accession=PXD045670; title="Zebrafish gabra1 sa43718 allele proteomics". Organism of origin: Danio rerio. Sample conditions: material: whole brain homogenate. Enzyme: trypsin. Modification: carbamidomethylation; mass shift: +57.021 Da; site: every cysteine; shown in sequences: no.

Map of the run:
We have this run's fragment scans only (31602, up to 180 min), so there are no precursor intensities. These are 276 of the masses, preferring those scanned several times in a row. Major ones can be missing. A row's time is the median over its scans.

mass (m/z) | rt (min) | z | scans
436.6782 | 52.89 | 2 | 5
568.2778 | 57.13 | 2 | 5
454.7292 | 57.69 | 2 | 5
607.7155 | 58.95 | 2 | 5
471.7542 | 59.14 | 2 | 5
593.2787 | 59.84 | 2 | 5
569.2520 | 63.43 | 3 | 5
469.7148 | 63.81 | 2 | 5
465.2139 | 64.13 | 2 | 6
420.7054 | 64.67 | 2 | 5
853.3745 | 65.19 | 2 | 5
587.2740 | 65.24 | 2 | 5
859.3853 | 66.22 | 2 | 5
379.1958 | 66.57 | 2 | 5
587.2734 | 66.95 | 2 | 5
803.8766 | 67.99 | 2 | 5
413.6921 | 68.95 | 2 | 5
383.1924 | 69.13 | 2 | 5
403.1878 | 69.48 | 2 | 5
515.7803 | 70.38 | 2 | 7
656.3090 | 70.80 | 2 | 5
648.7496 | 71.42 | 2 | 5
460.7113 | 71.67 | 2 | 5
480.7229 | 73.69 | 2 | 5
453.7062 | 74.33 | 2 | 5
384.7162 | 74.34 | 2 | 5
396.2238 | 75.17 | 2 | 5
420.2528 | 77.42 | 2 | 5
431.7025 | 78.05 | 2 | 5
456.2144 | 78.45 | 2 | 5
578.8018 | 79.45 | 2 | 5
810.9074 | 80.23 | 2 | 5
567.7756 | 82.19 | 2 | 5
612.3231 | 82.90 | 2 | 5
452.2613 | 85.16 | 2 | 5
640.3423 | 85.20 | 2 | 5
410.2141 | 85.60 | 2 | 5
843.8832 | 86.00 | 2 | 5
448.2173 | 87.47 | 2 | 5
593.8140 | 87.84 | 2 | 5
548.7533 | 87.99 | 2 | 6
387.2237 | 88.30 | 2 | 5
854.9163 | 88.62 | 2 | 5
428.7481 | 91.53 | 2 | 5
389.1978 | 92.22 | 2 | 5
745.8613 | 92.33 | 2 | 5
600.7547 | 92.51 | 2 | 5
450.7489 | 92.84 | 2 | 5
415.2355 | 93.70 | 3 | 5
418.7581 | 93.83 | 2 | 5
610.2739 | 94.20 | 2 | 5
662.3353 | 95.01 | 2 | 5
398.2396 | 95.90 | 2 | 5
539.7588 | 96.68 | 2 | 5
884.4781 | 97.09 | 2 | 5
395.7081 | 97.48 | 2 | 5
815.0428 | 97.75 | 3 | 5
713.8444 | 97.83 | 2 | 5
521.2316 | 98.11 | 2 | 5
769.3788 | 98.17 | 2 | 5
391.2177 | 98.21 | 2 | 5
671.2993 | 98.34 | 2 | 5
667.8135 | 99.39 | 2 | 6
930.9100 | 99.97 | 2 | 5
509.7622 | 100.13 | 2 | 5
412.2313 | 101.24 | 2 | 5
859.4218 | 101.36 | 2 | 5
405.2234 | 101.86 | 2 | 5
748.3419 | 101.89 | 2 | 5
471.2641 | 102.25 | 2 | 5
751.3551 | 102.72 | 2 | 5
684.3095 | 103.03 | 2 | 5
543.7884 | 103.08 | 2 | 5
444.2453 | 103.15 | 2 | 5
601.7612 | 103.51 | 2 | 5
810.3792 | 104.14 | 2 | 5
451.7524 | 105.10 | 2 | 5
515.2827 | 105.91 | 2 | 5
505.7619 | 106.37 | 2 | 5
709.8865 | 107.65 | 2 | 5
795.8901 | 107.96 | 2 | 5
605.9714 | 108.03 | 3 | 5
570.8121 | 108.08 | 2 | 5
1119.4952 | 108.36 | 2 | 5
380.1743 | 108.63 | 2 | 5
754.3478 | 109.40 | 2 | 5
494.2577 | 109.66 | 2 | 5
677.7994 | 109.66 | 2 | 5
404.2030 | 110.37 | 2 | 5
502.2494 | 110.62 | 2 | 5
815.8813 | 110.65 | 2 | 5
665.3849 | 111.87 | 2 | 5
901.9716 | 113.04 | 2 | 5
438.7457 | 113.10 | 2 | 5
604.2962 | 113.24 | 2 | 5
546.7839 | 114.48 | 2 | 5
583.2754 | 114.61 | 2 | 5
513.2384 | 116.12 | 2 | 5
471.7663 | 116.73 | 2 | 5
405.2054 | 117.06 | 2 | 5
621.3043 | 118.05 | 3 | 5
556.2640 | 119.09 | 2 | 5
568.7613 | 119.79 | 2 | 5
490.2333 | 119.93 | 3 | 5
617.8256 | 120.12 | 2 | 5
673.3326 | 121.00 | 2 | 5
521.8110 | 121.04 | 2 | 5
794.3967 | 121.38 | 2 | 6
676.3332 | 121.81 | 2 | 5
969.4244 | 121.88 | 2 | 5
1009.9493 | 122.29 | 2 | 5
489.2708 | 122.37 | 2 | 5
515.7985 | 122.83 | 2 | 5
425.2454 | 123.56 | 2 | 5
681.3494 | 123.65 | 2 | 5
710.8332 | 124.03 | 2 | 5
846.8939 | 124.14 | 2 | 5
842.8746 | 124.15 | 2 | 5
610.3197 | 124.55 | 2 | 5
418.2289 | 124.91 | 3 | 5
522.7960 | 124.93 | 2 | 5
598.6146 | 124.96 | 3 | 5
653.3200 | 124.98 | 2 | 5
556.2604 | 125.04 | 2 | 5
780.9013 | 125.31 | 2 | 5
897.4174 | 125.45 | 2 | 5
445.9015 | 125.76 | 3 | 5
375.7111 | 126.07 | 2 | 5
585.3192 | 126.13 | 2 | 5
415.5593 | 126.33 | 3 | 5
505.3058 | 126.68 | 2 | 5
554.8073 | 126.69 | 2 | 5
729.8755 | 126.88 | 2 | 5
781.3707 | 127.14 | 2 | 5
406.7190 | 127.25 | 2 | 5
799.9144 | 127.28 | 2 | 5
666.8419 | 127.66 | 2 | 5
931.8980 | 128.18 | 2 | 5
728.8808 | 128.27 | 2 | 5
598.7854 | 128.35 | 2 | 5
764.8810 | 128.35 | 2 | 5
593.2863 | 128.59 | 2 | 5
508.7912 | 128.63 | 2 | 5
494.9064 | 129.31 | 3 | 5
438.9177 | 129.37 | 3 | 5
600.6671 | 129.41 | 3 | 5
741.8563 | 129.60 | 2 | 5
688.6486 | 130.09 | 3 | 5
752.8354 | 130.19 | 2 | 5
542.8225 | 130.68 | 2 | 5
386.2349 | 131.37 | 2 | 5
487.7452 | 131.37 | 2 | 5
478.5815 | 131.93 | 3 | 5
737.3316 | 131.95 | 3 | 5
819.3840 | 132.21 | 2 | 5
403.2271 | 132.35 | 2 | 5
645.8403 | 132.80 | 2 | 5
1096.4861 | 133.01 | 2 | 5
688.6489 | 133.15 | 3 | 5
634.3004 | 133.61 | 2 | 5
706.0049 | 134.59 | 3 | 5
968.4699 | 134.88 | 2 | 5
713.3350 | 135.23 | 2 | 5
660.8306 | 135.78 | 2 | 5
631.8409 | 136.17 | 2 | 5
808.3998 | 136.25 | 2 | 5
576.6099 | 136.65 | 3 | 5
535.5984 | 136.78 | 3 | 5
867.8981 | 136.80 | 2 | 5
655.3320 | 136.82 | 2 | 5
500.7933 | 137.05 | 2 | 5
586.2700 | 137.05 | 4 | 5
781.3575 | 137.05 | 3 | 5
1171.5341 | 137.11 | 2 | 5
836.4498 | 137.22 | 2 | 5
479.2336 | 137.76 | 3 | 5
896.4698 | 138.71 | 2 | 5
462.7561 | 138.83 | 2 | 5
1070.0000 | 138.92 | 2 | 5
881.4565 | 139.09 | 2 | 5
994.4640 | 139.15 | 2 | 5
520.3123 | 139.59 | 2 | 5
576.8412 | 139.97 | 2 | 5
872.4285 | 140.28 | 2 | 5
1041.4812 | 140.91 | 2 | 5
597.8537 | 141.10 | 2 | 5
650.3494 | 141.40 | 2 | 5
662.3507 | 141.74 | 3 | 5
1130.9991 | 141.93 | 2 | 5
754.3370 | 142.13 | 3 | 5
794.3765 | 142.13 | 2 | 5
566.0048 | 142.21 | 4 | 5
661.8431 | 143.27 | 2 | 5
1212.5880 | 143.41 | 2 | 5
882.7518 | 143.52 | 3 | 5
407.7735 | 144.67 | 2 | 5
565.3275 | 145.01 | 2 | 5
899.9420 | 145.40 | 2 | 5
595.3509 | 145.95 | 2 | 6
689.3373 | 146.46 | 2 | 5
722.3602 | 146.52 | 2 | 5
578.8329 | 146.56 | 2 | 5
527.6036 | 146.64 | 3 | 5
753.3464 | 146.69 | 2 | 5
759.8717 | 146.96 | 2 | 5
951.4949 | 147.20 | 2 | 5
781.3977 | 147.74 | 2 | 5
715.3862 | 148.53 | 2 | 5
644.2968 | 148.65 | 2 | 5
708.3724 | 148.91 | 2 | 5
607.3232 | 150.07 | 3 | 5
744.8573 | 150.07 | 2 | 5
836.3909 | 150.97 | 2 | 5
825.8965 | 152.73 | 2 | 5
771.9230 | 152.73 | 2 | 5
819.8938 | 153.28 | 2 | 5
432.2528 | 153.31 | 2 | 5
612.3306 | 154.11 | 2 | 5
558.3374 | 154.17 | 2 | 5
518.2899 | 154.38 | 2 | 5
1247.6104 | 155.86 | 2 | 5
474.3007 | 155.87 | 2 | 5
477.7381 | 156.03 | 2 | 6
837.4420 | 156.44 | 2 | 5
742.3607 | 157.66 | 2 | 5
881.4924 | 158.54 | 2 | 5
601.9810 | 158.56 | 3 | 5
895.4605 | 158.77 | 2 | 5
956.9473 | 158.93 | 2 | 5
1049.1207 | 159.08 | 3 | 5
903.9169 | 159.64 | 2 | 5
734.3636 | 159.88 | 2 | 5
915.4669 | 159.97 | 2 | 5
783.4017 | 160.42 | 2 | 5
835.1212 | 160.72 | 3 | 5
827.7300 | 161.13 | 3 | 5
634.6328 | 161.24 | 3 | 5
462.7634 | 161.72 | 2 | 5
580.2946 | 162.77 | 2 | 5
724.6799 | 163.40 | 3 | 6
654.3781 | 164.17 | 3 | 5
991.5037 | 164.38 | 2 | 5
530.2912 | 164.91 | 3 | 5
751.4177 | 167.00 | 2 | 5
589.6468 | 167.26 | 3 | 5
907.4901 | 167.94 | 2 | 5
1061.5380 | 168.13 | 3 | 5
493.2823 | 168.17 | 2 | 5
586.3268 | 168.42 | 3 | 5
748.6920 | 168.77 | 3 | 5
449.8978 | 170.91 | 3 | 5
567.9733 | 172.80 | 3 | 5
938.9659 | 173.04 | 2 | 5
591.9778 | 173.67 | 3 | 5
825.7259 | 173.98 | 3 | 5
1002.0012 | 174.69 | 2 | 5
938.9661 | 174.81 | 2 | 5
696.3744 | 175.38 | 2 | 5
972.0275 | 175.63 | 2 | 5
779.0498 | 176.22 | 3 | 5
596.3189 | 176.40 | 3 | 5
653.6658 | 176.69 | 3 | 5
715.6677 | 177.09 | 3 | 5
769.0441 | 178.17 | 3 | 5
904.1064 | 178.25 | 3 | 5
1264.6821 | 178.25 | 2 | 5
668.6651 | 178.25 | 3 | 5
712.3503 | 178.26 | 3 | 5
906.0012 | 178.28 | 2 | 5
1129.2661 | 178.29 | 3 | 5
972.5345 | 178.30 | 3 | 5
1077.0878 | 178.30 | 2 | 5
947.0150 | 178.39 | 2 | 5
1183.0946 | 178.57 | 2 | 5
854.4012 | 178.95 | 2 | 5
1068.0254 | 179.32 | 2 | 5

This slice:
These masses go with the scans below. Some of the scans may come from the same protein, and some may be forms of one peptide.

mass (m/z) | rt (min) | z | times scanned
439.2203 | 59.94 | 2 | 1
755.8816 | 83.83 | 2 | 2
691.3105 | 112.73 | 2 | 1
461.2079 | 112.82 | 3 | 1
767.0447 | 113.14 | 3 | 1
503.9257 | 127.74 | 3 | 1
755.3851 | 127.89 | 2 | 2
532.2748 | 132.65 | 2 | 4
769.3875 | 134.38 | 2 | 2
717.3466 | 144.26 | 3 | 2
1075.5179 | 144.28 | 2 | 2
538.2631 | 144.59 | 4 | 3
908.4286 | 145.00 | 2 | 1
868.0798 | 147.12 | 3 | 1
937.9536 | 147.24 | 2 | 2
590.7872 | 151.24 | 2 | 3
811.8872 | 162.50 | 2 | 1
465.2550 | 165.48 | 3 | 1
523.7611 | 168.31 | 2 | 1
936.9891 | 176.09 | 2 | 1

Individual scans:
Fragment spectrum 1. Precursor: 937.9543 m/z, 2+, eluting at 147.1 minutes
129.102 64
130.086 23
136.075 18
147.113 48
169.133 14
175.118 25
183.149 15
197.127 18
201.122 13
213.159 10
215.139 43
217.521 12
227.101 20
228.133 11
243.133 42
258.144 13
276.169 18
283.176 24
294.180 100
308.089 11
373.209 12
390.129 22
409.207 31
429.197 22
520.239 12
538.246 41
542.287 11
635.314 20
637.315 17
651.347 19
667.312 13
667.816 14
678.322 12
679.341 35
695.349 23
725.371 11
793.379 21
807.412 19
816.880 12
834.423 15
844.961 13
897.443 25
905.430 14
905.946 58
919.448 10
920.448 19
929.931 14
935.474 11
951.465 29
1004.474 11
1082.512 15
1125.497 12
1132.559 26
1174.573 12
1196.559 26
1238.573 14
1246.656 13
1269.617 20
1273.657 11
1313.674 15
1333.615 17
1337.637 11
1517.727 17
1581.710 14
Match: LEADLHNM(ox)QGLVEDFK [99%]
From: Keratin, type II cytoskeletal 8 (krt8, Q6NWF6) (or a close relative)
Ion assignments:
- y1-H2O, 129.102
- y1-NH3, 130.086
- y1, 147.113
- LV internal, 213.159
- a2, 215.139
- b2, 243.133
- y2-H2O, 276.169
- y2, 294.180
- y3, 409.207
- b4, 429.197
- y4-H2O, 520.239
- y4, 538.246
- b5, 542.287
- y11-CH4SO^2+, 635.314
- y5, 637.315
- a6, 651.347
- y11^2+, 667.312
- y11^2+ M+1, 667.816
- b6, 679.341
- b7, 793.379
- y7, 807.412
- y14^2+, 816.880
- precursor-CH4SO^2+, 905.946
- y8, 935.474
- b9-CH4SO, 1004.474
- y9, 1082.512
- b10, 1125.497
- y10-CH4SO, 1132.559
- b11-CH4SO, 1174.573
- y10, 1196.559
- b11, 1238.573
- y11-CH4SO, 1269.617
- b12-CH4SO, 1273.657
- y11, 1333.615
- b12, 1337.637
- b14-CH4SO, 1517.727
- b14, 1581.710

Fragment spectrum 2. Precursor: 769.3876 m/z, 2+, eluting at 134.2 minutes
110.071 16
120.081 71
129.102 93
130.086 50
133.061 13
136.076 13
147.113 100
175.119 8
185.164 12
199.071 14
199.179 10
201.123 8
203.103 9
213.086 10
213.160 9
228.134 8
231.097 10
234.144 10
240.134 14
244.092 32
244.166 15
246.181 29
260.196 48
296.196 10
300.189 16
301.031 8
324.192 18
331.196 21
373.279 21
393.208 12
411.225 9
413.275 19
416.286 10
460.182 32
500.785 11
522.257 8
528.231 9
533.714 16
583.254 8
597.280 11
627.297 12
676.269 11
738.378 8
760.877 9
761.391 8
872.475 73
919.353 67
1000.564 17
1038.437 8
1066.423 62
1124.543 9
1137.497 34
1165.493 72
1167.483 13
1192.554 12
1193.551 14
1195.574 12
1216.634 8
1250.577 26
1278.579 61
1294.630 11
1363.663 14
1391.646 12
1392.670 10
Match: RTECENEFVLIK [99%]
From: Keratin, type II cytoskeletal 8 (krt8, Q6NWF6) (or a close relative)
Ion assignments:
- F immonium, 120.081
- y1-H2O, 129.102
- y1-NH3, 130.086
- y1, 147.113
- VL-CO internal, 185.164
- TE-CO internal, 203.103
- TE-H2O internal, 213.086
- VL internal, 213.160
- TE internal, 231.097
- EN internal, 244.092
- y2, 260.196
- y3, 373.279
- b7^2+, 460.182
- b8^2+, 533.714
- b9^2+, 583.254
- b5, 676.269
- precursor-NH3^2+, 760.877
- b7, 919.353
- b8, 1066.423
- a9, 1137.497
- b9, 1165.493
- a10, 1250.577
- b10, 1278.579
- y11-H2O, 1363.663
- b11, 1391.646

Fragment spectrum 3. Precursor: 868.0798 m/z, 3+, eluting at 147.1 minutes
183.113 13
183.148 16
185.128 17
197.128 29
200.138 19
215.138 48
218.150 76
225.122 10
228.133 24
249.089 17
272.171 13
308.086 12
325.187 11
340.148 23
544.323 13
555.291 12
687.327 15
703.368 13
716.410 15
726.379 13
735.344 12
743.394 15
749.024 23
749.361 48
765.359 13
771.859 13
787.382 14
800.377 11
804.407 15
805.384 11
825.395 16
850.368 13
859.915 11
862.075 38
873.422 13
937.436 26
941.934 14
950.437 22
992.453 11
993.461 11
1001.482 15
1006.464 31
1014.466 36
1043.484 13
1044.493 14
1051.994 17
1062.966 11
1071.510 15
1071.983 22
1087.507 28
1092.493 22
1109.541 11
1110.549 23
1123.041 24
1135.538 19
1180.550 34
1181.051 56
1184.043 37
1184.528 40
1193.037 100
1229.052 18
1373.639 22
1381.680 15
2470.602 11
Match: ELDAATEEEERQRLNDELQDAK [90%]
From: Eukaryotic translation initiation factor 4 gamma 1a isoform X1 (eif4g1a, A0A8M3B020)
Ion assignments:
- y2-H2O, 200.138
- a2, 215.138
- y2, 218.150
- b2-H2O, 225.122
- LN internal, 228.133
- b3-H2O, 340.148
- y6, 703.368
- y12^2+, 743.394
- y19^3+, 749.024
- y19^3+ M+1, 749.361
- y7-H2O, 800.377
- precursor-H2O^3+, 862.075
- b16-NH3^2+, 941.934
- b16^2+, 950.437
- y16-H2O^2+, 992.453
- y16^2+, 1001.482
- b17-NH3^2+, 1006.464
- y17-NH3^2+, 1043.484
- y17^2+, 1051.994
- b18^2+, 1071.510
- y18^2+, 1087.507
- y19^2+, 1123.041
- b19^2+, 1135.538
- y20^2+, 1180.550
- y20^2+ M+1, 1181.051
- b20-H2O^2+, 1184.043
- b20-NH3^2+, 1184.528
- b20^2+, 1193.037

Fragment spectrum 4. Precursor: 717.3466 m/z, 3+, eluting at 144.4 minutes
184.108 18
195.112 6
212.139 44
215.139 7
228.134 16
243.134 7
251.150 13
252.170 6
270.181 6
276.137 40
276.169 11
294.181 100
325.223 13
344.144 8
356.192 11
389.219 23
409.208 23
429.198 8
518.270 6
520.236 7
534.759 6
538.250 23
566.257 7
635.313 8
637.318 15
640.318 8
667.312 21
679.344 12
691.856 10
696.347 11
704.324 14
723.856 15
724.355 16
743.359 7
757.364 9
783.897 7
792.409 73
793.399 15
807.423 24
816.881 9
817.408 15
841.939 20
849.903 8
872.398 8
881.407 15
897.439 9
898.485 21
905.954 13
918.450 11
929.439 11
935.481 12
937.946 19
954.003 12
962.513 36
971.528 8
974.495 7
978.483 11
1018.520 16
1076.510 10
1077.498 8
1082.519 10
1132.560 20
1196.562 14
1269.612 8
Against scan 1, the neutral mass is about 275.12 Da heavier. The peaks in common include scan 1's y4, y5, y7, y8, y9, y10, y11^2+ and y14^2+. Shifted by that mass: that scan's b2 to 518.270 (b4 here), b4 to 704.324 (b6 here), b5 to 817.408 (b7 here).
Match: M(ox)KLEADLHNM(ox)QGLVEDFK [99%]
From: Keratin, type II cytoskeletal 8 (krt8, Q6NWF6) (or a close relative)
Ion assignments:
- b3^2+, 195.112
- b2-CH4SO, 212.139
- LE-CO internal, 215.139
- LE internal, 243.134
- LH internal, 251.150
- GLV internal, 270.181
- b2, 276.137
- y2-H2O, 276.169
- y2, 294.181
- b3-CH4SO, 325.223
- VED internal, 344.144
- b3, 389.219
- y3, 409.208
- LEAD internal, 429.198
- b4, 518.270
- y4-H2O, 520.236
- b9^2+, 534.759
- y4, 538.250
- y11-CH4SO^2+, 635.313
- y5, 637.318
- y11^2+, 667.312
- y12-CH4SO^2+, 691.856
- b6, 704.324
- y12^2+, 723.856
- y12^2+ M+1, 724.355
- b13^2+, 757.364
- y7, 807.423
- y14^2+, 816.881
- b7, 817.408
- y15-H2O^2+, 872.398
- y15^2+, 881.407
- y16-CH4SO^2+, 905.954
- y8-NH3, 918.450
- y16-NH3^2+, 929.439
- y8, 935.481
- y16^2+, 937.946
- y9-CH4SO, 1018.520
- y9, 1082.519
- y10-CH4SO, 1132.560
- y10, 1196.562
- y11-CH4SO, 1269.612

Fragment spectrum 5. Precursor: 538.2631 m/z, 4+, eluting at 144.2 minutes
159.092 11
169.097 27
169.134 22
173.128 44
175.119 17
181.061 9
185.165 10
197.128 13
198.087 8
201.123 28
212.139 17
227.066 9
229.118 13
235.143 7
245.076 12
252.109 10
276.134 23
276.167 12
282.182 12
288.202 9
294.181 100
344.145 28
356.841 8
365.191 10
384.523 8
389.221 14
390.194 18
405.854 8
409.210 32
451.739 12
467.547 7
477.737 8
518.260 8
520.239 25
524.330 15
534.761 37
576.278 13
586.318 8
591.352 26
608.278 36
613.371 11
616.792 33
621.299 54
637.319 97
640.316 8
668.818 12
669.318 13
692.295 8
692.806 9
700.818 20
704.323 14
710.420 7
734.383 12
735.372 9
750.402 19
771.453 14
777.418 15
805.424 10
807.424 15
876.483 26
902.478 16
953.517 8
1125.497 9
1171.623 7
Same neutral mass as scan 4, at another charge and at about the same time. Shared peaks include scan 4's b3, b4, b6, b9^2+, y2, y3, y5 and y7.
Match: M(ox)KLEADLHNM(ox)QGLVEDFK [99%]
From: Keratin, type II cytoskeletal 8 (krt8, Q6NWF6) (or a close relative)
Ion assignments:
- DL-CO internal, 201.123
- b2-CH4SO, 212.139
- ED-H2O internal, 227.066
- DL internal, 229.118
- ED internal, 245.076
- HN internal, 252.109
- b2, 276.134
- y2, 294.181
- VED internal, 344.145
- b9^3+, 356.841
- LHN internal, 365.191
- b3, 389.221
- b10^3+, 405.854
- y3, 409.210
- b12^3+, 467.547
- b8^2+, 477.737
- b4, 518.260
- y4-H2O, 520.239
- b9^2+, 534.761
- b10^2+, 608.278
- y5, 637.319
- b12^2+, 700.818
- b6, 704.323
- y6, 750.402
- y7, 807.424

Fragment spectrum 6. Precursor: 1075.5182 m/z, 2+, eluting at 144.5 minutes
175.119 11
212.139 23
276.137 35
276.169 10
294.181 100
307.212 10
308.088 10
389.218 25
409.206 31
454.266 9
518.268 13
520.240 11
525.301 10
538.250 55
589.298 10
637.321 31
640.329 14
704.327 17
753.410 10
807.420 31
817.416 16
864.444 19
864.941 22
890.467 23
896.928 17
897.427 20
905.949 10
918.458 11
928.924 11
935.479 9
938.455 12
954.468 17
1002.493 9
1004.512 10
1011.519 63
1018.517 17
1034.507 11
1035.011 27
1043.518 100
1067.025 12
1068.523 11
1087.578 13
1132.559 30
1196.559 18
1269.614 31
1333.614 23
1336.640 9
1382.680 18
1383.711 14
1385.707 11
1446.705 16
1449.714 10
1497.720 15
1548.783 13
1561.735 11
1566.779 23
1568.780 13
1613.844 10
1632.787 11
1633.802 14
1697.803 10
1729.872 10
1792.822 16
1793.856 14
Same neutral mass as scan 5, in a different charge state and at about the same time. Shared peaks include scan 5's b2, b3, b4, b6, y2, y3, y5 and y7.
Match: M(ox)KLEADLHNM(ox)QGLVEDFK [99%]
From: Keratin, type II cytoskeletal 8 (krt8, Q6NWF6) (or a close relative)
Ion assignments:
- b2-CH4SO, 212.139
- b2, 276.137
- y2-H2O, 276.169
- y2, 294.181
- b3, 389.218
- y3, 409.206
- b4-CH4SO, 454.266
- b4, 518.268
- y4-H2O, 520.240
- b5-CH4SO, 525.301
- y4, 538.250
- b5, 589.298
- y5, 637.321
- b6-CH4SO, 640.329
- b6, 704.327
- b7-CH4SO, 753.410
- y7, 807.420
- b7, 817.416
- b8-CH4SO, 890.467
- y8-NH3, 918.458
- b16^2+, 928.924
- y8, 935.479
- b8, 954.468
- b9-CH4SO, 1004.512
- y9-CH4SO, 1018.517
- precursor-CH4SO^2+, 1043.518
- b9, 1068.523
- y10-CH4SO, 1132.559
- y10, 1196.559
- y11-CH4SO, 1269.614
- y11, 1333.614
- y12, 1446.705
- b13-CH4SO, 1449.714
- y13-CH4SO, 1497.720
- b14-CH4SO, 1548.783
- y13, 1561.735
- y14, 1632.787
- y14 M+1, 1633.802
- y15-CH4SO, 1697.803

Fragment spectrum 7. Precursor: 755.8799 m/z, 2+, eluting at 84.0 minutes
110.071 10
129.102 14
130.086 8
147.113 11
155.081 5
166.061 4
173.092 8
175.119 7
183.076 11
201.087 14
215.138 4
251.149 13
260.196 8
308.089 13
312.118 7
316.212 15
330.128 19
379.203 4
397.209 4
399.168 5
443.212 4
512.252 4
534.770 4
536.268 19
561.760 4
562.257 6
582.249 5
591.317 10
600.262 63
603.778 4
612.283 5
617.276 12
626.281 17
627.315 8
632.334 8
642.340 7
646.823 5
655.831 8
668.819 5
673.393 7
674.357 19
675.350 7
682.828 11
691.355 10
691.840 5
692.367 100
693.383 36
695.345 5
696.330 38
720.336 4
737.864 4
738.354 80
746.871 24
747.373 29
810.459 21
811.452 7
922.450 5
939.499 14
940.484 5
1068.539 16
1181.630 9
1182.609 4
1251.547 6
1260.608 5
Match: EAELEEHREQIK [99%]
From: Eukaryotic translation initiation factor 4 gamma 1a isoform X1 (eif4g1a, A0A8M3B020)
Ion assignments:
- H immonium, 110.071
- y1-H2O, 129.102
- y1-NH3, 130.086
- y1, 147.113
- a2, 173.092
- b2-H2O, 183.076
- b2, 201.087
- y2, 260.196
- b3-H2O, 312.118
- b3, 330.128
- b4, 443.212
- y8^2+, 534.770
- b9^2+, 562.257
- y9^2+, 591.317
- b10-H2O^2+, 617.276
- b10^2+, 626.281
- y10-H2O^2+, 646.823
- y10^2+, 655.831
- y5, 673.393
- b11^2+, 682.828
- y11^2+, 691.355
- precursor-H2O^2+, 746.871
- precursor-NH3^2+, 747.373
- y6, 810.459
- y7, 939.499
- y8, 1068.539
- y9, 1181.630
- b10, 1251.547

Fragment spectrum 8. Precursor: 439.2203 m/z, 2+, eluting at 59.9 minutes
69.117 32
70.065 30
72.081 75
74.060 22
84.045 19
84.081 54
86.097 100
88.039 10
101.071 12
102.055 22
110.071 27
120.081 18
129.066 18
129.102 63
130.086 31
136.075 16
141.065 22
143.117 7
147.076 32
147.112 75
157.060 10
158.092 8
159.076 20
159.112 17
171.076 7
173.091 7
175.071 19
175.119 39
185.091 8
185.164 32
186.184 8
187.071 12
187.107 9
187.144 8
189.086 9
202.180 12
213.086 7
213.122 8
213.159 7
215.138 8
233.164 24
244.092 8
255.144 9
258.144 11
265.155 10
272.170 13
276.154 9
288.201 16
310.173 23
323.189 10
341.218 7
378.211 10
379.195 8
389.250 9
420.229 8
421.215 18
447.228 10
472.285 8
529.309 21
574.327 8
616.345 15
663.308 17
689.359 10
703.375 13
Match: SSSSGSIPR [90%]
From: Keratin, type II cytoskeletal 8 (krt8, Q6NWF6) (or a close relative)
Ion assignments:
- P immonium, 70.065
- L/I immonium, 86.097
- a2, 147.076
- b2-H2O, 157.060
- y1-NH3, 158.092
- b2, 175.071
- y1, 175.119
- b3-H2O, 244.092
- y2-NH3, 255.144
- GSI internal, 258.144
- y5^2+, 265.155
- y2, 272.170
- y4, 472.285
- y5, 529.309
- y6, 616.345
- y7, 703.375

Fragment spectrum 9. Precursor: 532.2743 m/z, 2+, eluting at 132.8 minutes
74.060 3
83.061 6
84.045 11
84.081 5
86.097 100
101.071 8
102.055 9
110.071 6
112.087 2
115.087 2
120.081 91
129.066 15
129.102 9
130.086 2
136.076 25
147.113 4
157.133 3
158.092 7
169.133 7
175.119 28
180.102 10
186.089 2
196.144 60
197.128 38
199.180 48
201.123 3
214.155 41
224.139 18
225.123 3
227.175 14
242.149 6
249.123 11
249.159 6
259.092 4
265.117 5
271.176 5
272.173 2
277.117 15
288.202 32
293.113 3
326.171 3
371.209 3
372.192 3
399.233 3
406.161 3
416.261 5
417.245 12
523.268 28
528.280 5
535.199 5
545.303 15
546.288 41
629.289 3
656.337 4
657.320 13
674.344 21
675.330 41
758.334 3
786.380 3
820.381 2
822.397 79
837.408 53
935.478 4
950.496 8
Match: QIFEEEIR [99%]
From: Keratin, type II cytoskeletal 8 (krt8, Q6NWF6) (or a close relative)
Ion assignments:
- E-H2O immonium, 84.045
- L/I immonium, 86.097
- a1, 101.071
- E immonium, 102.055
- R-NH3 immonium, 112.087
- F immonium, 120.081
- y1-NH3, 158.092
- y1, 175.119
- a2, 214.155
- b2-H2O, 224.139
- b2-NH3, 225.123
- b2, 242.149
- FE-CO internal, 249.123
- EE internal, 259.092
- y2-NH3, 271.176
- FE internal, 277.117
- y2, 288.202
- b3-H2O, 371.209
- b3-NH3, 372.192
- y3-H2O, 399.233
- FEE internal, 406.161
- y3, 417.245
- precursor-H2O^2+, 523.268
- y4-H2O, 528.280
- FEEE internal, 535.199
- y4, 546.288
- b5-H2O, 629.289
- y5-H2O, 657.320
- y5, 675.330
- b6-H2O, 758.334
- y6, 822.397
- y7, 935.478

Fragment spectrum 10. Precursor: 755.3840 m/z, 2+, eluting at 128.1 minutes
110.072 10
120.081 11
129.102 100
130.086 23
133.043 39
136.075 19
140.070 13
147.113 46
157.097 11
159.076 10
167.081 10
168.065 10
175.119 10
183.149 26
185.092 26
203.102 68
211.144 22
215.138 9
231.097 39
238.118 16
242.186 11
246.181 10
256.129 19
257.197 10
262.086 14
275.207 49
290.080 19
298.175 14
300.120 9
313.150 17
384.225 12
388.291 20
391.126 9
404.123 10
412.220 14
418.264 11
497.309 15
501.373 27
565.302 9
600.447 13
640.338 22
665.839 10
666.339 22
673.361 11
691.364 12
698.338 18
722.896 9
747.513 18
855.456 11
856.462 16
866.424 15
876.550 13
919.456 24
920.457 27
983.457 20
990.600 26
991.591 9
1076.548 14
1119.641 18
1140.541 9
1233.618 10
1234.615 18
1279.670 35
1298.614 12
Match: TECENEFVLIKK [99%]
From: Keratin, type II cytoskeletal 8 (krt8, Q6NWF6) (or a close relative)
Ion assignments:
- F immonium, 120.081
- y1-H2O, 129.102
- y1-NH3, 130.086
- C(cam) immonium, 133.043
- y1, 147.113
- a2, 203.102
- b2, 231.097
- y2-H2O, 257.197
- y2, 275.207
- y3, 388.291
- b3, 391.126
- CEN internal, 404.123
- y4, 501.373
- y5, 600.447
- y10^2+, 640.338
- y6, 747.513
- y7, 876.550
- y8, 990.600
- y9, 1119.641
- y10, 1279.670
Further peaks fit a co-eluting peptide: LPSAGVGDM(ox)VM(ox)ATVK/2 at m/z 754.38, with b2 211.144, y2 246.181, b3 298.175, y4 418.264, y5 565.302, y9 983.457

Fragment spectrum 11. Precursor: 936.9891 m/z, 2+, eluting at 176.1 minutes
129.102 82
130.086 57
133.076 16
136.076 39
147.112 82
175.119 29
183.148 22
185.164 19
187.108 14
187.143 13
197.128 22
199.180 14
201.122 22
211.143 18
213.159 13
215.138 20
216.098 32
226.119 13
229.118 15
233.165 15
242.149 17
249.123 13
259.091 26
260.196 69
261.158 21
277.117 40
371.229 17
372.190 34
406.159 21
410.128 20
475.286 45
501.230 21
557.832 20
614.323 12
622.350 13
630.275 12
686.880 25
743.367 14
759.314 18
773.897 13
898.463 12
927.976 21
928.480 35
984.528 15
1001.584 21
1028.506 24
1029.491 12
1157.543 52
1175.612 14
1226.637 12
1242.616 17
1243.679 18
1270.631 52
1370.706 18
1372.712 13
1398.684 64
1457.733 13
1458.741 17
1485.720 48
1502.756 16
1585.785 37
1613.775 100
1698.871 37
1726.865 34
Match: (pyro)-QIFEEEIRELQSQIK [99%]
From: Keratin, type II cytoskeletal 8 (krt8, Q6NWF6) (or a close relative)
Ion assignments:
- y1-H2O, 129.102
- y1-NH3, 130.086
- y1, 147.112
- a2, 197.128
- QS internal, 216.098
- IF-CO internal, 233.165
- LQ internal, 242.149
- FE-CO internal, 249.123
- EE internal, 259.091
- y2, 260.196
- IF internal, 261.158
- FE internal, 277.117
- y3-NH3, 371.229
- b3, 372.190
- FEE internal, 406.159
- y4, 475.286
- b4, 501.230
- y9^2+, 557.832
- y10^2+, 622.350
- b5, 630.275
- y11^2+, 686.880
- b12^2+, 743.367
- b6, 759.314
- precursor-H2O^2+, 927.976
- precursor-NH3^2+, 928.480
- y8, 1001.584
- b8, 1028.506
- b9, 1157.543
- y10, 1243.679
- b10, 1270.631
- b11, 1398.684
- b12, 1485.720
- a13, 1585.785
- b13, 1613.775
- a14, 1698.871
- b14, 1726.865

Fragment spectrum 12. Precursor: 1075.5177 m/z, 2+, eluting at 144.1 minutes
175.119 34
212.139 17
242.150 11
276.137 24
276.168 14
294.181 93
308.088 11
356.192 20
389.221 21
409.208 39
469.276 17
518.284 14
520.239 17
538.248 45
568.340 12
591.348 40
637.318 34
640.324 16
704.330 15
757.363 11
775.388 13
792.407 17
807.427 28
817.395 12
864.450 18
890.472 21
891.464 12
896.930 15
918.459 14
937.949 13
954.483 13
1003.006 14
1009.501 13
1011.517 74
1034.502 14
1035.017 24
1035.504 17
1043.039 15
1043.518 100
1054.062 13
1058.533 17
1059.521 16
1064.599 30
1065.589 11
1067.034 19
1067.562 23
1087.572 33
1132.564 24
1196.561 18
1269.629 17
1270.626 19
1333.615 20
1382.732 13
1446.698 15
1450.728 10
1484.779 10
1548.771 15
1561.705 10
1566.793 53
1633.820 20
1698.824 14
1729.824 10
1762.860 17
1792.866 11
Same precursor as scan 6 and at about the same time. The peaks in common include scan 6's y2, y3, y4, y5, y7, y10, y11 and y12.
Match: M(ox)KLEADLHNM(ox)QGLVEDFK [99%]
From: Keratin, type II cytoskeletal 8 (krt8, Q6NWF6) (or a close relative)
Ion assignments:
- b2-CH4SO, 212.139
- b2, 276.137
- y2, 294.181
- b3, 389.221
- y3, 409.208
- y4-H2O, 520.239
- y4, 538.248
- y5, 637.318
- b6, 704.330
- b13^2+, 757.363
- y7, 807.427
- b8-CH4SO, 890.472
- y8-NH3, 918.459
- y16^2+, 937.949
- b8, 954.483
- precursor-CH4SO^2+, 1043.518
- y10-CH4SO, 1132.564
- y10, 1196.561
- y11, 1333.615
- y12, 1446.698
Further peaks fit a co-eluting peptide: VQQLVPQRDQALQEELTR/2 at m/z 1076.08, with y1 175.119, y2 276.168, b3 356.192, b4 469.276, b5 568.340, y6 775.388, y9 1087.572

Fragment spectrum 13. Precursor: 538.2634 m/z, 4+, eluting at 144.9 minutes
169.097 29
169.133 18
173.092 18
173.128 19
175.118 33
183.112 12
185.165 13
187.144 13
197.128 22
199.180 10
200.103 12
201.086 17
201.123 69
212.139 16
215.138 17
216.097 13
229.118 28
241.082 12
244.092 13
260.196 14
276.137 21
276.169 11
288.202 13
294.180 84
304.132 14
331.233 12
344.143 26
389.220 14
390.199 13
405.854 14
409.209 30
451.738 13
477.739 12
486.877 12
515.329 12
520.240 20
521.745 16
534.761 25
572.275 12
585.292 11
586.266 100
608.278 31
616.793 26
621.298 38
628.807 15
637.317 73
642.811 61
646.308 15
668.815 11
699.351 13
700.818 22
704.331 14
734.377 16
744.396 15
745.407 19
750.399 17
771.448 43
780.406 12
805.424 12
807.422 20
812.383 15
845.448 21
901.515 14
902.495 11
The same precursor as scan 5. Shared peaks include scan 5's b10^2+, b10^3+, b12^2+, y2, y3, y5, y6 and y7.
Match: M(ox)KLEADLHNM(ox)QGLVEDFK [99%]
From: Keratin, type II cytoskeletal 8 (krt8, Q6NWF6) (or a close relative)
Ion assignments:
- b2-CH4SO, 212.139
- b2, 276.137
- y2-H2O, 276.169
- y2, 294.180
- VED internal, 344.143
- b3, 389.220
- b10^3+, 405.854
- y3, 409.209
- b8^2+, 477.739
- y4-H2O, 520.240
- b9^2+, 534.761
- b5-NH3, 572.275
- b10^2+, 608.278
- y5, 637.317
- b12^2+, 700.818
- b6, 704.331
- y6, 750.399
- y7, 807.422

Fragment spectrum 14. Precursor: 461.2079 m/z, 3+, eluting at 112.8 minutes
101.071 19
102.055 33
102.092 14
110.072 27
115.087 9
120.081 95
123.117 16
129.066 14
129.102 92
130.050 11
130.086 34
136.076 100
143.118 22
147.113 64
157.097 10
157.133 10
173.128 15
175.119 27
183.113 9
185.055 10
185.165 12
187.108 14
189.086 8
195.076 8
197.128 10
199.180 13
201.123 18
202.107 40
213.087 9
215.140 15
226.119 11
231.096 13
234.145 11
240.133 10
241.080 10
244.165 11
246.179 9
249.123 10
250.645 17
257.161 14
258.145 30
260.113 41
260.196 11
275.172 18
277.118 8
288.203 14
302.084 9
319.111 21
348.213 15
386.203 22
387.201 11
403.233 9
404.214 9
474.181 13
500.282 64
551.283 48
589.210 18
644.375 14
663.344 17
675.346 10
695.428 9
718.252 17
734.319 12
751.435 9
Match: DKDDDEIFEQK [99%]
From: Eukaryotic translation initiation factor 4 gamma 1a isoform X1 (eif4g1a, A0A8M3B020)
Ion assignments:
- Q immonium, 101.071
- E immonium, 102.055
- F immonium, 120.081
- y1-H2O, 129.102
- y1-NH3, 130.086
- y1, 147.113
- b2-H2O, 226.119
- y2-H2O, 257.161
- y2-NH3, 258.145
- y2, 275.172
- y3-H2O, 386.203
- y3, 404.214
- b4, 474.181
- y4, 551.283
- b5, 589.210
- b6, 718.252

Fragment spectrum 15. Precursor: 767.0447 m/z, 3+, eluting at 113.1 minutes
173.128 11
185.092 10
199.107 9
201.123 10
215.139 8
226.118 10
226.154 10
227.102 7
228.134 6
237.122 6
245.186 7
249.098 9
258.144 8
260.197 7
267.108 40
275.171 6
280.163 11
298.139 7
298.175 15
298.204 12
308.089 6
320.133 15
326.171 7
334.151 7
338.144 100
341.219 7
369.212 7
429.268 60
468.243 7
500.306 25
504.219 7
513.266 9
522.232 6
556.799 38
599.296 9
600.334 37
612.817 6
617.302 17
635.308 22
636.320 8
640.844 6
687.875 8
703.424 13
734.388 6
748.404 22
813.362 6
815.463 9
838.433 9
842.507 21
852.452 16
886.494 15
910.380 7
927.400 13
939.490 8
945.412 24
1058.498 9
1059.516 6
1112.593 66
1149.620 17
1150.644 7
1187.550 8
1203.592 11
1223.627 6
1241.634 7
Match: EDKLDTENIEPEASKPVEQK [90%]
From: Eukaryotic translation initiation factor 4 gamma 1a isoform X1 (eif4g1a, A0A8M3B020)
Ion assignments:
- y2-NH3, 258.144
- y2, 275.171
- PEA internal, 298.139
- PVE internal, 326.171
- b4-H2O, 468.243
- PEASK internal, 513.266
- y10^2+, 556.799
- y5, 600.334
- b7-H2O, 813.362
- y7, 815.463
- y8, 886.494
- b8-H2O, 927.400
- b8, 945.412
- b9, 1058.498
- y10, 1112.593
- b10, 1187.550
- y11-H2O, 1223.627
- y11, 1241.634

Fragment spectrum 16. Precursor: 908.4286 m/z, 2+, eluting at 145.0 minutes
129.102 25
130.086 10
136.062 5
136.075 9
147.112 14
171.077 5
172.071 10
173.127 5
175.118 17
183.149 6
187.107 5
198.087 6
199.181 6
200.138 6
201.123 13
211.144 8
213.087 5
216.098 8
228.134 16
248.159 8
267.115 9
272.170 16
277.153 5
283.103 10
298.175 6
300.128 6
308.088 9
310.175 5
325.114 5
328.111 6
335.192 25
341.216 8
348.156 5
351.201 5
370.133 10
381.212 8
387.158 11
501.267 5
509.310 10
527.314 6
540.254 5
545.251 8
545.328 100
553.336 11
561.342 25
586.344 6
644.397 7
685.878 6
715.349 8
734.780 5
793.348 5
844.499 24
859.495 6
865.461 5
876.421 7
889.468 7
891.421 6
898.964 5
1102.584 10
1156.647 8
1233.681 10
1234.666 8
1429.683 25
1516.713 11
Match: GNQSPDDGWNTVPISTK [99%]
From: a variant or close relative of Eukaryotic translation initiation factor 4 gamma 1a isoform X1 (eif4g1a, A0A8M3B020)
Ion assignments:
- y1-H2O, 129.102
- y1-NH3, 130.086
- y1, 147.112
- b2, 172.071
- TV-CO internal, 173.127
- PI-CO internal, 183.149
- QS-H2O internal, 198.087
- TV internal, 201.123
- PI internal, 211.144
- PD internal, 213.087
- QS internal, 216.098
- y2, 248.159
- b3-NH3, 283.103
- TVP internal, 298.175
- b3, 300.128
- PDD internal, 328.111
- y3, 335.192
- b4-NH3, 370.133
- b4, 387.158
- y5-H2O, 527.314
- y5, 545.328
- y6, 644.397
- y13^2+, 715.349
- y8, 859.495
- y10, 1102.584
- y13, 1429.683
- y14, 1516.713

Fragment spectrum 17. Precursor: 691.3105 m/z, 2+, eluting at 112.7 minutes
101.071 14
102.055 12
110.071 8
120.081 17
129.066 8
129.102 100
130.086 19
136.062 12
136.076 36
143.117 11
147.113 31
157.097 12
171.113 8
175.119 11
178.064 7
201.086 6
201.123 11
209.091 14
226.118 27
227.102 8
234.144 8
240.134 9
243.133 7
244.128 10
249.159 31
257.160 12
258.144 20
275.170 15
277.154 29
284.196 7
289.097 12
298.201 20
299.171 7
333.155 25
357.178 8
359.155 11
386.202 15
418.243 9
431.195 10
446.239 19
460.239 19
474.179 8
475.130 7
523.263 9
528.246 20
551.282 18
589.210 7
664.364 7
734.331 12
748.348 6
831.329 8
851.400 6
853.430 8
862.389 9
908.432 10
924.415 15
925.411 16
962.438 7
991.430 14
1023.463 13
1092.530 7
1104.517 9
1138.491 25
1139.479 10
The same neutral mass as scan 14, in a different charge state and at about the same time. Recurring here: scan 14's b4, b5, y1, y2 and y4.
Match: DKDDDEIFEQK [99%]
From: Eukaryotic translation initiation factor 4 gamma 1a isoform X1 (eif4g1a, A0A8M3B020)
Ion assignments:
- Q immonium, 101.071
- E immonium, 102.055
- F immonium, 120.081
- y1-H2O, 129.102
- y1-NH3, 130.086
- y1, 147.113
- b2-H2O, 226.118
- b2-NH3, 227.102
- b2, 244.128
- y2-H2O, 257.160
- y2-NH3, 258.144
- y2, 275.170
- b3, 359.155
- y3-H2O, 386.202
- b4, 474.179
- DDDE internal, 475.130
- y4, 551.282
- b5, 589.210
- y5, 664.364
- b7, 831.329
- y7, 908.432
- y8, 1023.463
- y9, 1138.491

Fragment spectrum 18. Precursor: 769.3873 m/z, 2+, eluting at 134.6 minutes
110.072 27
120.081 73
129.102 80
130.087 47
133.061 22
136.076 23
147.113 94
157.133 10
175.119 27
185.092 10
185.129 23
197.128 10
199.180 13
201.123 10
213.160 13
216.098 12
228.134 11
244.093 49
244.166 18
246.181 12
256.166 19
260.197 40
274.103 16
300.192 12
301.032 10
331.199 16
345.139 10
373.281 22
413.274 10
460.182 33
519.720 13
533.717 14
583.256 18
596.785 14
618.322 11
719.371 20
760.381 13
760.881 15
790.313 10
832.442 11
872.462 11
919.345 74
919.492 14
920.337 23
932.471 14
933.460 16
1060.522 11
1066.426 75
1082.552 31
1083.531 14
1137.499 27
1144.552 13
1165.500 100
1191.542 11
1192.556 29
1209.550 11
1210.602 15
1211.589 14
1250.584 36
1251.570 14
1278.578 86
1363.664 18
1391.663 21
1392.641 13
Same precursor as scan 2 and at about the same time. Recurring here: that scan's b8^2+, b9, b9^2+, b10, b11, y1, y2 and y3.
Match: RTECENEFVLIK [99%]
From: Keratin, type II cytoskeletal 8 (krt8, Q6NWF6) (or a close relative)
Ion assignments:
- F immonium, 120.081
- y1-H2O, 129.102
- y1-NH3, 130.087
- y1, 147.113
- VL internal, 213.160
- EN-CO internal, 216.098
- EN internal, 244.093
- y2, 260.197
- y3, 373.281
- b7^2+, 460.182
- b8^2+, 533.717
- b9^2+, 583.256
- precursor-H2O^2+, 760.381
- precursor-NH3^2+, 760.881
- b6, 790.313
- b8, 1066.426
- a9, 1137.499
- b9, 1165.500
- a10, 1250.584
- b10, 1278.578
- y11-H2O, 1363.664
- b11, 1391.663

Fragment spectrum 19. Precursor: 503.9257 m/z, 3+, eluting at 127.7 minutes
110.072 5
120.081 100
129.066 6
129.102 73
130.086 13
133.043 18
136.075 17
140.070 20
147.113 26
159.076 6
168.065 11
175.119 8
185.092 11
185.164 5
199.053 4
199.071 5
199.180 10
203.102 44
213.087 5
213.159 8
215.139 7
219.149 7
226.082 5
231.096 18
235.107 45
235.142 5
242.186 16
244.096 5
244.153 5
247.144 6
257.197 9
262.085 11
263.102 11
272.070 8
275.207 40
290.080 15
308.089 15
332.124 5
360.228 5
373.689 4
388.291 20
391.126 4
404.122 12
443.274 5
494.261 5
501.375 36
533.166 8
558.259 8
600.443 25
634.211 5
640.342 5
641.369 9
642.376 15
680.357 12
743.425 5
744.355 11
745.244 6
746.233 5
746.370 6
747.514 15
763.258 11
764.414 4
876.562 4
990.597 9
The same neutral mass as scan 10, at another charge and at about the same time. Shared peaks include that scan's y2, y3, y4, y5, y6, y7, y8 and y10^2+.
Match: TECENEFVLIKK [99%]
From: Keratin, type II cytoskeletal 8 (krt8, Q6NWF6) (or a close relative)
Ion assignments:
- F immonium, 120.081
- y1-H2O, 129.102
- y1-NH3, 130.086
- C(cam) immonium, 133.043
- y1, 147.113
- VL-CO internal, 185.164
- a2, 203.102
- b2-H2O, 213.087
- VL internal, 213.159
- FV-CO internal, 219.149
- b2, 231.096
- IK internal, 242.186
- FV internal, 247.144
- y2-H2O, 257.197
- EC-CO internal, 262.085
- EC-H2O internal, 272.070
- y2, 275.207
- EC internal, 290.080
- FVL internal, 360.228
- y3, 388.291
- b3, 391.126
- CEN internal, 404.122
- y4, 501.375
- ECEN internal, 533.166
- y5, 600.443
- b5, 634.211
- y10^2+, 640.342
- b6-H2O, 745.244
- b6-NH3, 746.233
- y6, 747.514
- b6, 763.258
- y7, 876.562
- y8, 990.597

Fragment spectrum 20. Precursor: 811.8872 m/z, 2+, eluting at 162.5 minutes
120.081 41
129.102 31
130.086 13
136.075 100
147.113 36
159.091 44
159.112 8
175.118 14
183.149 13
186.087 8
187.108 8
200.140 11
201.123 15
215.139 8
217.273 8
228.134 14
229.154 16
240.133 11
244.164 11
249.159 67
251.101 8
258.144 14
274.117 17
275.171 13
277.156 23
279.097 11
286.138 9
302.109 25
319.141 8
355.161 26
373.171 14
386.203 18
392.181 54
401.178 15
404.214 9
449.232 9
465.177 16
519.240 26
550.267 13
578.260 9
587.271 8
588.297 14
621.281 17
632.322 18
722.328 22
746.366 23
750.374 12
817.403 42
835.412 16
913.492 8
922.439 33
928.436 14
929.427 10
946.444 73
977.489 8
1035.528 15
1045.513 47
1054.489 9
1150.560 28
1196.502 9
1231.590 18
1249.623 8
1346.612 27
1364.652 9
Match: IYDWVEANLDEQK [99%]
From: Eukaryotic translation initiation factor 4 gamma 1a isoform X1 (eif4g1a, A0A8M3B020)
Ion assignments:
- y1-H2O, 129.102
- y1-NH3, 130.086
- Y immonium, 136.075
- y1, 147.113
- W immonium, 159.091
- AN internal, 186.087
- NL-CO internal, 200.140
- NL internal, 228.134
- a2, 249.159
- YD-CO internal, 251.101
- y2-NH3, 258.144
- y2, 275.171
- b2, 277.156
- YD internal, 279.097
- y3-H2O, 386.203
- b3, 392.181
- DWV internal, 401.178
- y3, 404.214
- YDW internal, 465.177
- y4, 519.240
- a4, 550.267
- b4, 578.260
- y5, 632.322
- y6, 746.366
- y7, 817.403
- y8-H2O, 928.436
- y8-NH3, 929.427
- y8, 946.444
- y9, 1045.513
- y10, 1231.590
- y11, 1346.612

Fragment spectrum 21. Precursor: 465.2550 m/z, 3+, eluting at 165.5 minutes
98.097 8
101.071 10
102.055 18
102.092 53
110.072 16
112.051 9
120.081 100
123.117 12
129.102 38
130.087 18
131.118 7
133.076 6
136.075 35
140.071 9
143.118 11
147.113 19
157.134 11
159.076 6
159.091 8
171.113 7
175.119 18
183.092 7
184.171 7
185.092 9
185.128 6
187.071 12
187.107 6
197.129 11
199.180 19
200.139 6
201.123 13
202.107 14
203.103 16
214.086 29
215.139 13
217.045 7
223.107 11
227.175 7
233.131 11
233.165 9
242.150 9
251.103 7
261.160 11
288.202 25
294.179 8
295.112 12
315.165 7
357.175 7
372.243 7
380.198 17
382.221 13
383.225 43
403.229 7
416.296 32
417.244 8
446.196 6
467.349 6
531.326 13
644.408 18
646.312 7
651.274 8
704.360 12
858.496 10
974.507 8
Match: FM(ox)LQDVLDLRK [99%]
From: Eukaryotic translation initiation factor 4 gamma 1a isoform X1 (eif4g1a, A0A8M3B020)
Ion assignments:
- Q immonium, 101.071
- F immonium, 120.081
- y1-H2O, 129.102
- y1-NH3, 130.087
- y1, 147.113
- y3-NH3^2+, 200.139
- b2, 295.112
- LQD internal, 357.175
- y6^2+, 372.243
- a3, 380.198
- y3, 416.296
- y4, 531.326
- y5, 644.408
- b5, 651.274
- y7, 858.496

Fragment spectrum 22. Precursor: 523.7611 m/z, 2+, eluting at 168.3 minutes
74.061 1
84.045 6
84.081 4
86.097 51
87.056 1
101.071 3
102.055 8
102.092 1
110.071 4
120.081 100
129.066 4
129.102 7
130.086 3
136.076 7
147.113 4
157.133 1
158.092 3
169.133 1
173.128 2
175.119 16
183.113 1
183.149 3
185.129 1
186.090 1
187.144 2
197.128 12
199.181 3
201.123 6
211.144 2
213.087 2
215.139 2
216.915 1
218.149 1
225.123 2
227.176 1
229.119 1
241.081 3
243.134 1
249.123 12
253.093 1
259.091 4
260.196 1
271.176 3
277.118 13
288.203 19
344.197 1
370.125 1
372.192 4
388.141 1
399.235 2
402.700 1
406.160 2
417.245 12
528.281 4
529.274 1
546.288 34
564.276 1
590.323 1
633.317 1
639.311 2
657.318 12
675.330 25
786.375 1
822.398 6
Relative to scan 9, this peptide measures about 17.03 Da lighter. The peaks in common include that scan's y1, y2, y3, y4, y5 and y6. Shifted by that mass: that scan's b2 to 225.123.
Match: (pyro)-QIFEEEIR [99%]
From: Keratin, type II cytoskeletal 8 (krt8, Q6NWF6) (or a close relative)
Ion assignments:
- a1, 84.045
- L/I immonium, 86.097
- Q immonium, 101.071
- E immonium, 102.055
- F immonium, 120.081
- y1-NH3, 158.092
- y1, 175.119
- a2, 197.128
- EI-CO internal, 215.139
- b2, 225.123
- EE-H2O internal, 241.081
- EI internal, 243.134
- FE-CO internal, 249.123
- EE internal, 259.091
- y2-NH3, 271.176
- FE internal, 277.118
- y2, 288.203
- a3, 344.197
- b3, 372.192
- y3-H2O, 399.235
- y6-H2O^2+, 402.700
- FEE internal, 406.160
- y3, 417.245
- y4-H2O, 528.281
- y4, 546.288
- y5-H2O, 657.318
- y5, 675.330
- y6, 822.398

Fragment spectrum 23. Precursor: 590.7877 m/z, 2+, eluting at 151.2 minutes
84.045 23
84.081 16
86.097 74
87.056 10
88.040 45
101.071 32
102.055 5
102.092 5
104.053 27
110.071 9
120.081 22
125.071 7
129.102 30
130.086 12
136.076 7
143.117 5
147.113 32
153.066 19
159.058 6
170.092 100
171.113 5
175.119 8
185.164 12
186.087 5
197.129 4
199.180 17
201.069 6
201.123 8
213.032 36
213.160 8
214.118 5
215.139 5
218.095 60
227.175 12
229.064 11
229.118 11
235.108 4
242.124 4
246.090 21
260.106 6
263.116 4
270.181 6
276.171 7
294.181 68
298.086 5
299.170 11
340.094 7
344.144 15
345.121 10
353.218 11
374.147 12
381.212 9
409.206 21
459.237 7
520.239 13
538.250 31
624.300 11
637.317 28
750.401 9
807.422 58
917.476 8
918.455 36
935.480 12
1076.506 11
Relative to scan 1, the neutral mass is about 694.33 Da lighter. The peaks in common include scan 1's y1, y2, y3, y4, y5, y7 and y8.
Match: NMQGLVEDFK [99%]
From: Keratin, type II cytoskeletal 8 (krt8, Q6NWF6) (or a close relative)
Ion assignments:
- E-H2O immonium, 84.045
- K-NH3 immonium, 84.081
- L/I immonium, 86.097
- a1, 87.056
- D immonium, 88.040
- Q immonium, 101.071
- E immonium, 102.055
- M immonium, 104.053
- F immonium, 120.081
- y1-H2O, 129.102
- y1-NH3, 130.086
- GL-CO internal, 143.117
- y1, 147.113
- GL internal, 171.113
- LV-CO internal, 185.164
- QG internal, 186.087
- VE-CO internal, 201.123
- LV internal, 213.160
- a2, 218.095
- b2-NH3, 229.064
- VE internal, 229.118
- b2, 246.090
- MQ internal, 260.106
- GLV internal, 270.181
- y2-H2O, 276.171
- y2, 294.181
- QGL internal, 299.170
- VED internal, 344.144
- b3, 374.147
- y3, 409.206
- y8-H2O^2+, 459.237
- y4-H2O, 520.239
- y4, 538.250
- y5, 637.317
- y6, 750.401
- y7, 807.422
- y8-H2O, 917.476
- y8-NH3, 918.455
- y8, 935.480

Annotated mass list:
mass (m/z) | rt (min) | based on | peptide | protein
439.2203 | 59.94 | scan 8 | SSSSGSIPR | krt8 (or a close relative)
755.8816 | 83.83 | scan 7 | EAELEEHREQIK | eif4g1a
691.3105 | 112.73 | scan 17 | DKDDDEIFEQK | eif4g1a
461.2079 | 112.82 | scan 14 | DKDDDEIFEQK | eif4g1a
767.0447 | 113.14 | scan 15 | EDKLDTENIEPEASKPVEQK | eif4g1a
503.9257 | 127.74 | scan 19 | TECENEFVLIKK | krt8 (or a close relative)
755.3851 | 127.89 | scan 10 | TECENEFVLIKK | krt8 (or a close relative)
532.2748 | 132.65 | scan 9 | QIFEEEIR | krt8 (or a close relative)
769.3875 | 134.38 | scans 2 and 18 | RTECENEFVLIK | krt8 (or a close relative)
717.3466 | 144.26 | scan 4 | M(ox)KLEADLHNM(ox)QGLVEDFK | krt8 (or a close relative)
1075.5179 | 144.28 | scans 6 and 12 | M(ox)KLEADLHNM(ox)QGLVEDFK | krt8 (or a close relative)
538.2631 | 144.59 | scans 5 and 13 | M(ox)KLEADLHNM(ox)QGLVEDFK | krt8 (or a close relative)
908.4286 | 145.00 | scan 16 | GNQSPDDGWNTVPISTK | a variant or close relative of eif4g1a
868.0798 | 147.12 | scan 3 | ELDAATEEEERQRLNDELQDAK | eif4g1a
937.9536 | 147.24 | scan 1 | LEADLHNM(ox)QGLVEDFK | krt8 (or a close relative)
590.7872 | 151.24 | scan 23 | NMQGLVEDFK | krt8 (or a close relative)
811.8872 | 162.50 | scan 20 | IYDWVEANLDEQK | eif4g1a
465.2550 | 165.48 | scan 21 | FM(ox)LQDVLDLRK | eif4g1a
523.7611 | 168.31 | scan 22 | (pyro)-QIFEEEIR | krt8 (or a close relative)
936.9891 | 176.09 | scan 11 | (pyro)-QIFEEEIRELQSQIK | krt8 (or a close relative)

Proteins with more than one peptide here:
- Scans 1, 2, 4, 5, 6, 8, 9, 10, 11, 12, 13, 18, 19, 22 and 23: 8 peptides of Keratin, type II cytoskeletal 8 (krt8, Q6NWF6). These scans cover residues 14-22, 183-200, 210-222 and 250-264 of its 520 residues.
- Scans 3, 7, 14, 15, 16, 17, 20 and 21: 7 peptides of Eukaryotic translation initiation factor 4 gamma 1a isoform X1 (eif4g1a, A0A8M3B020) or of its close relatives.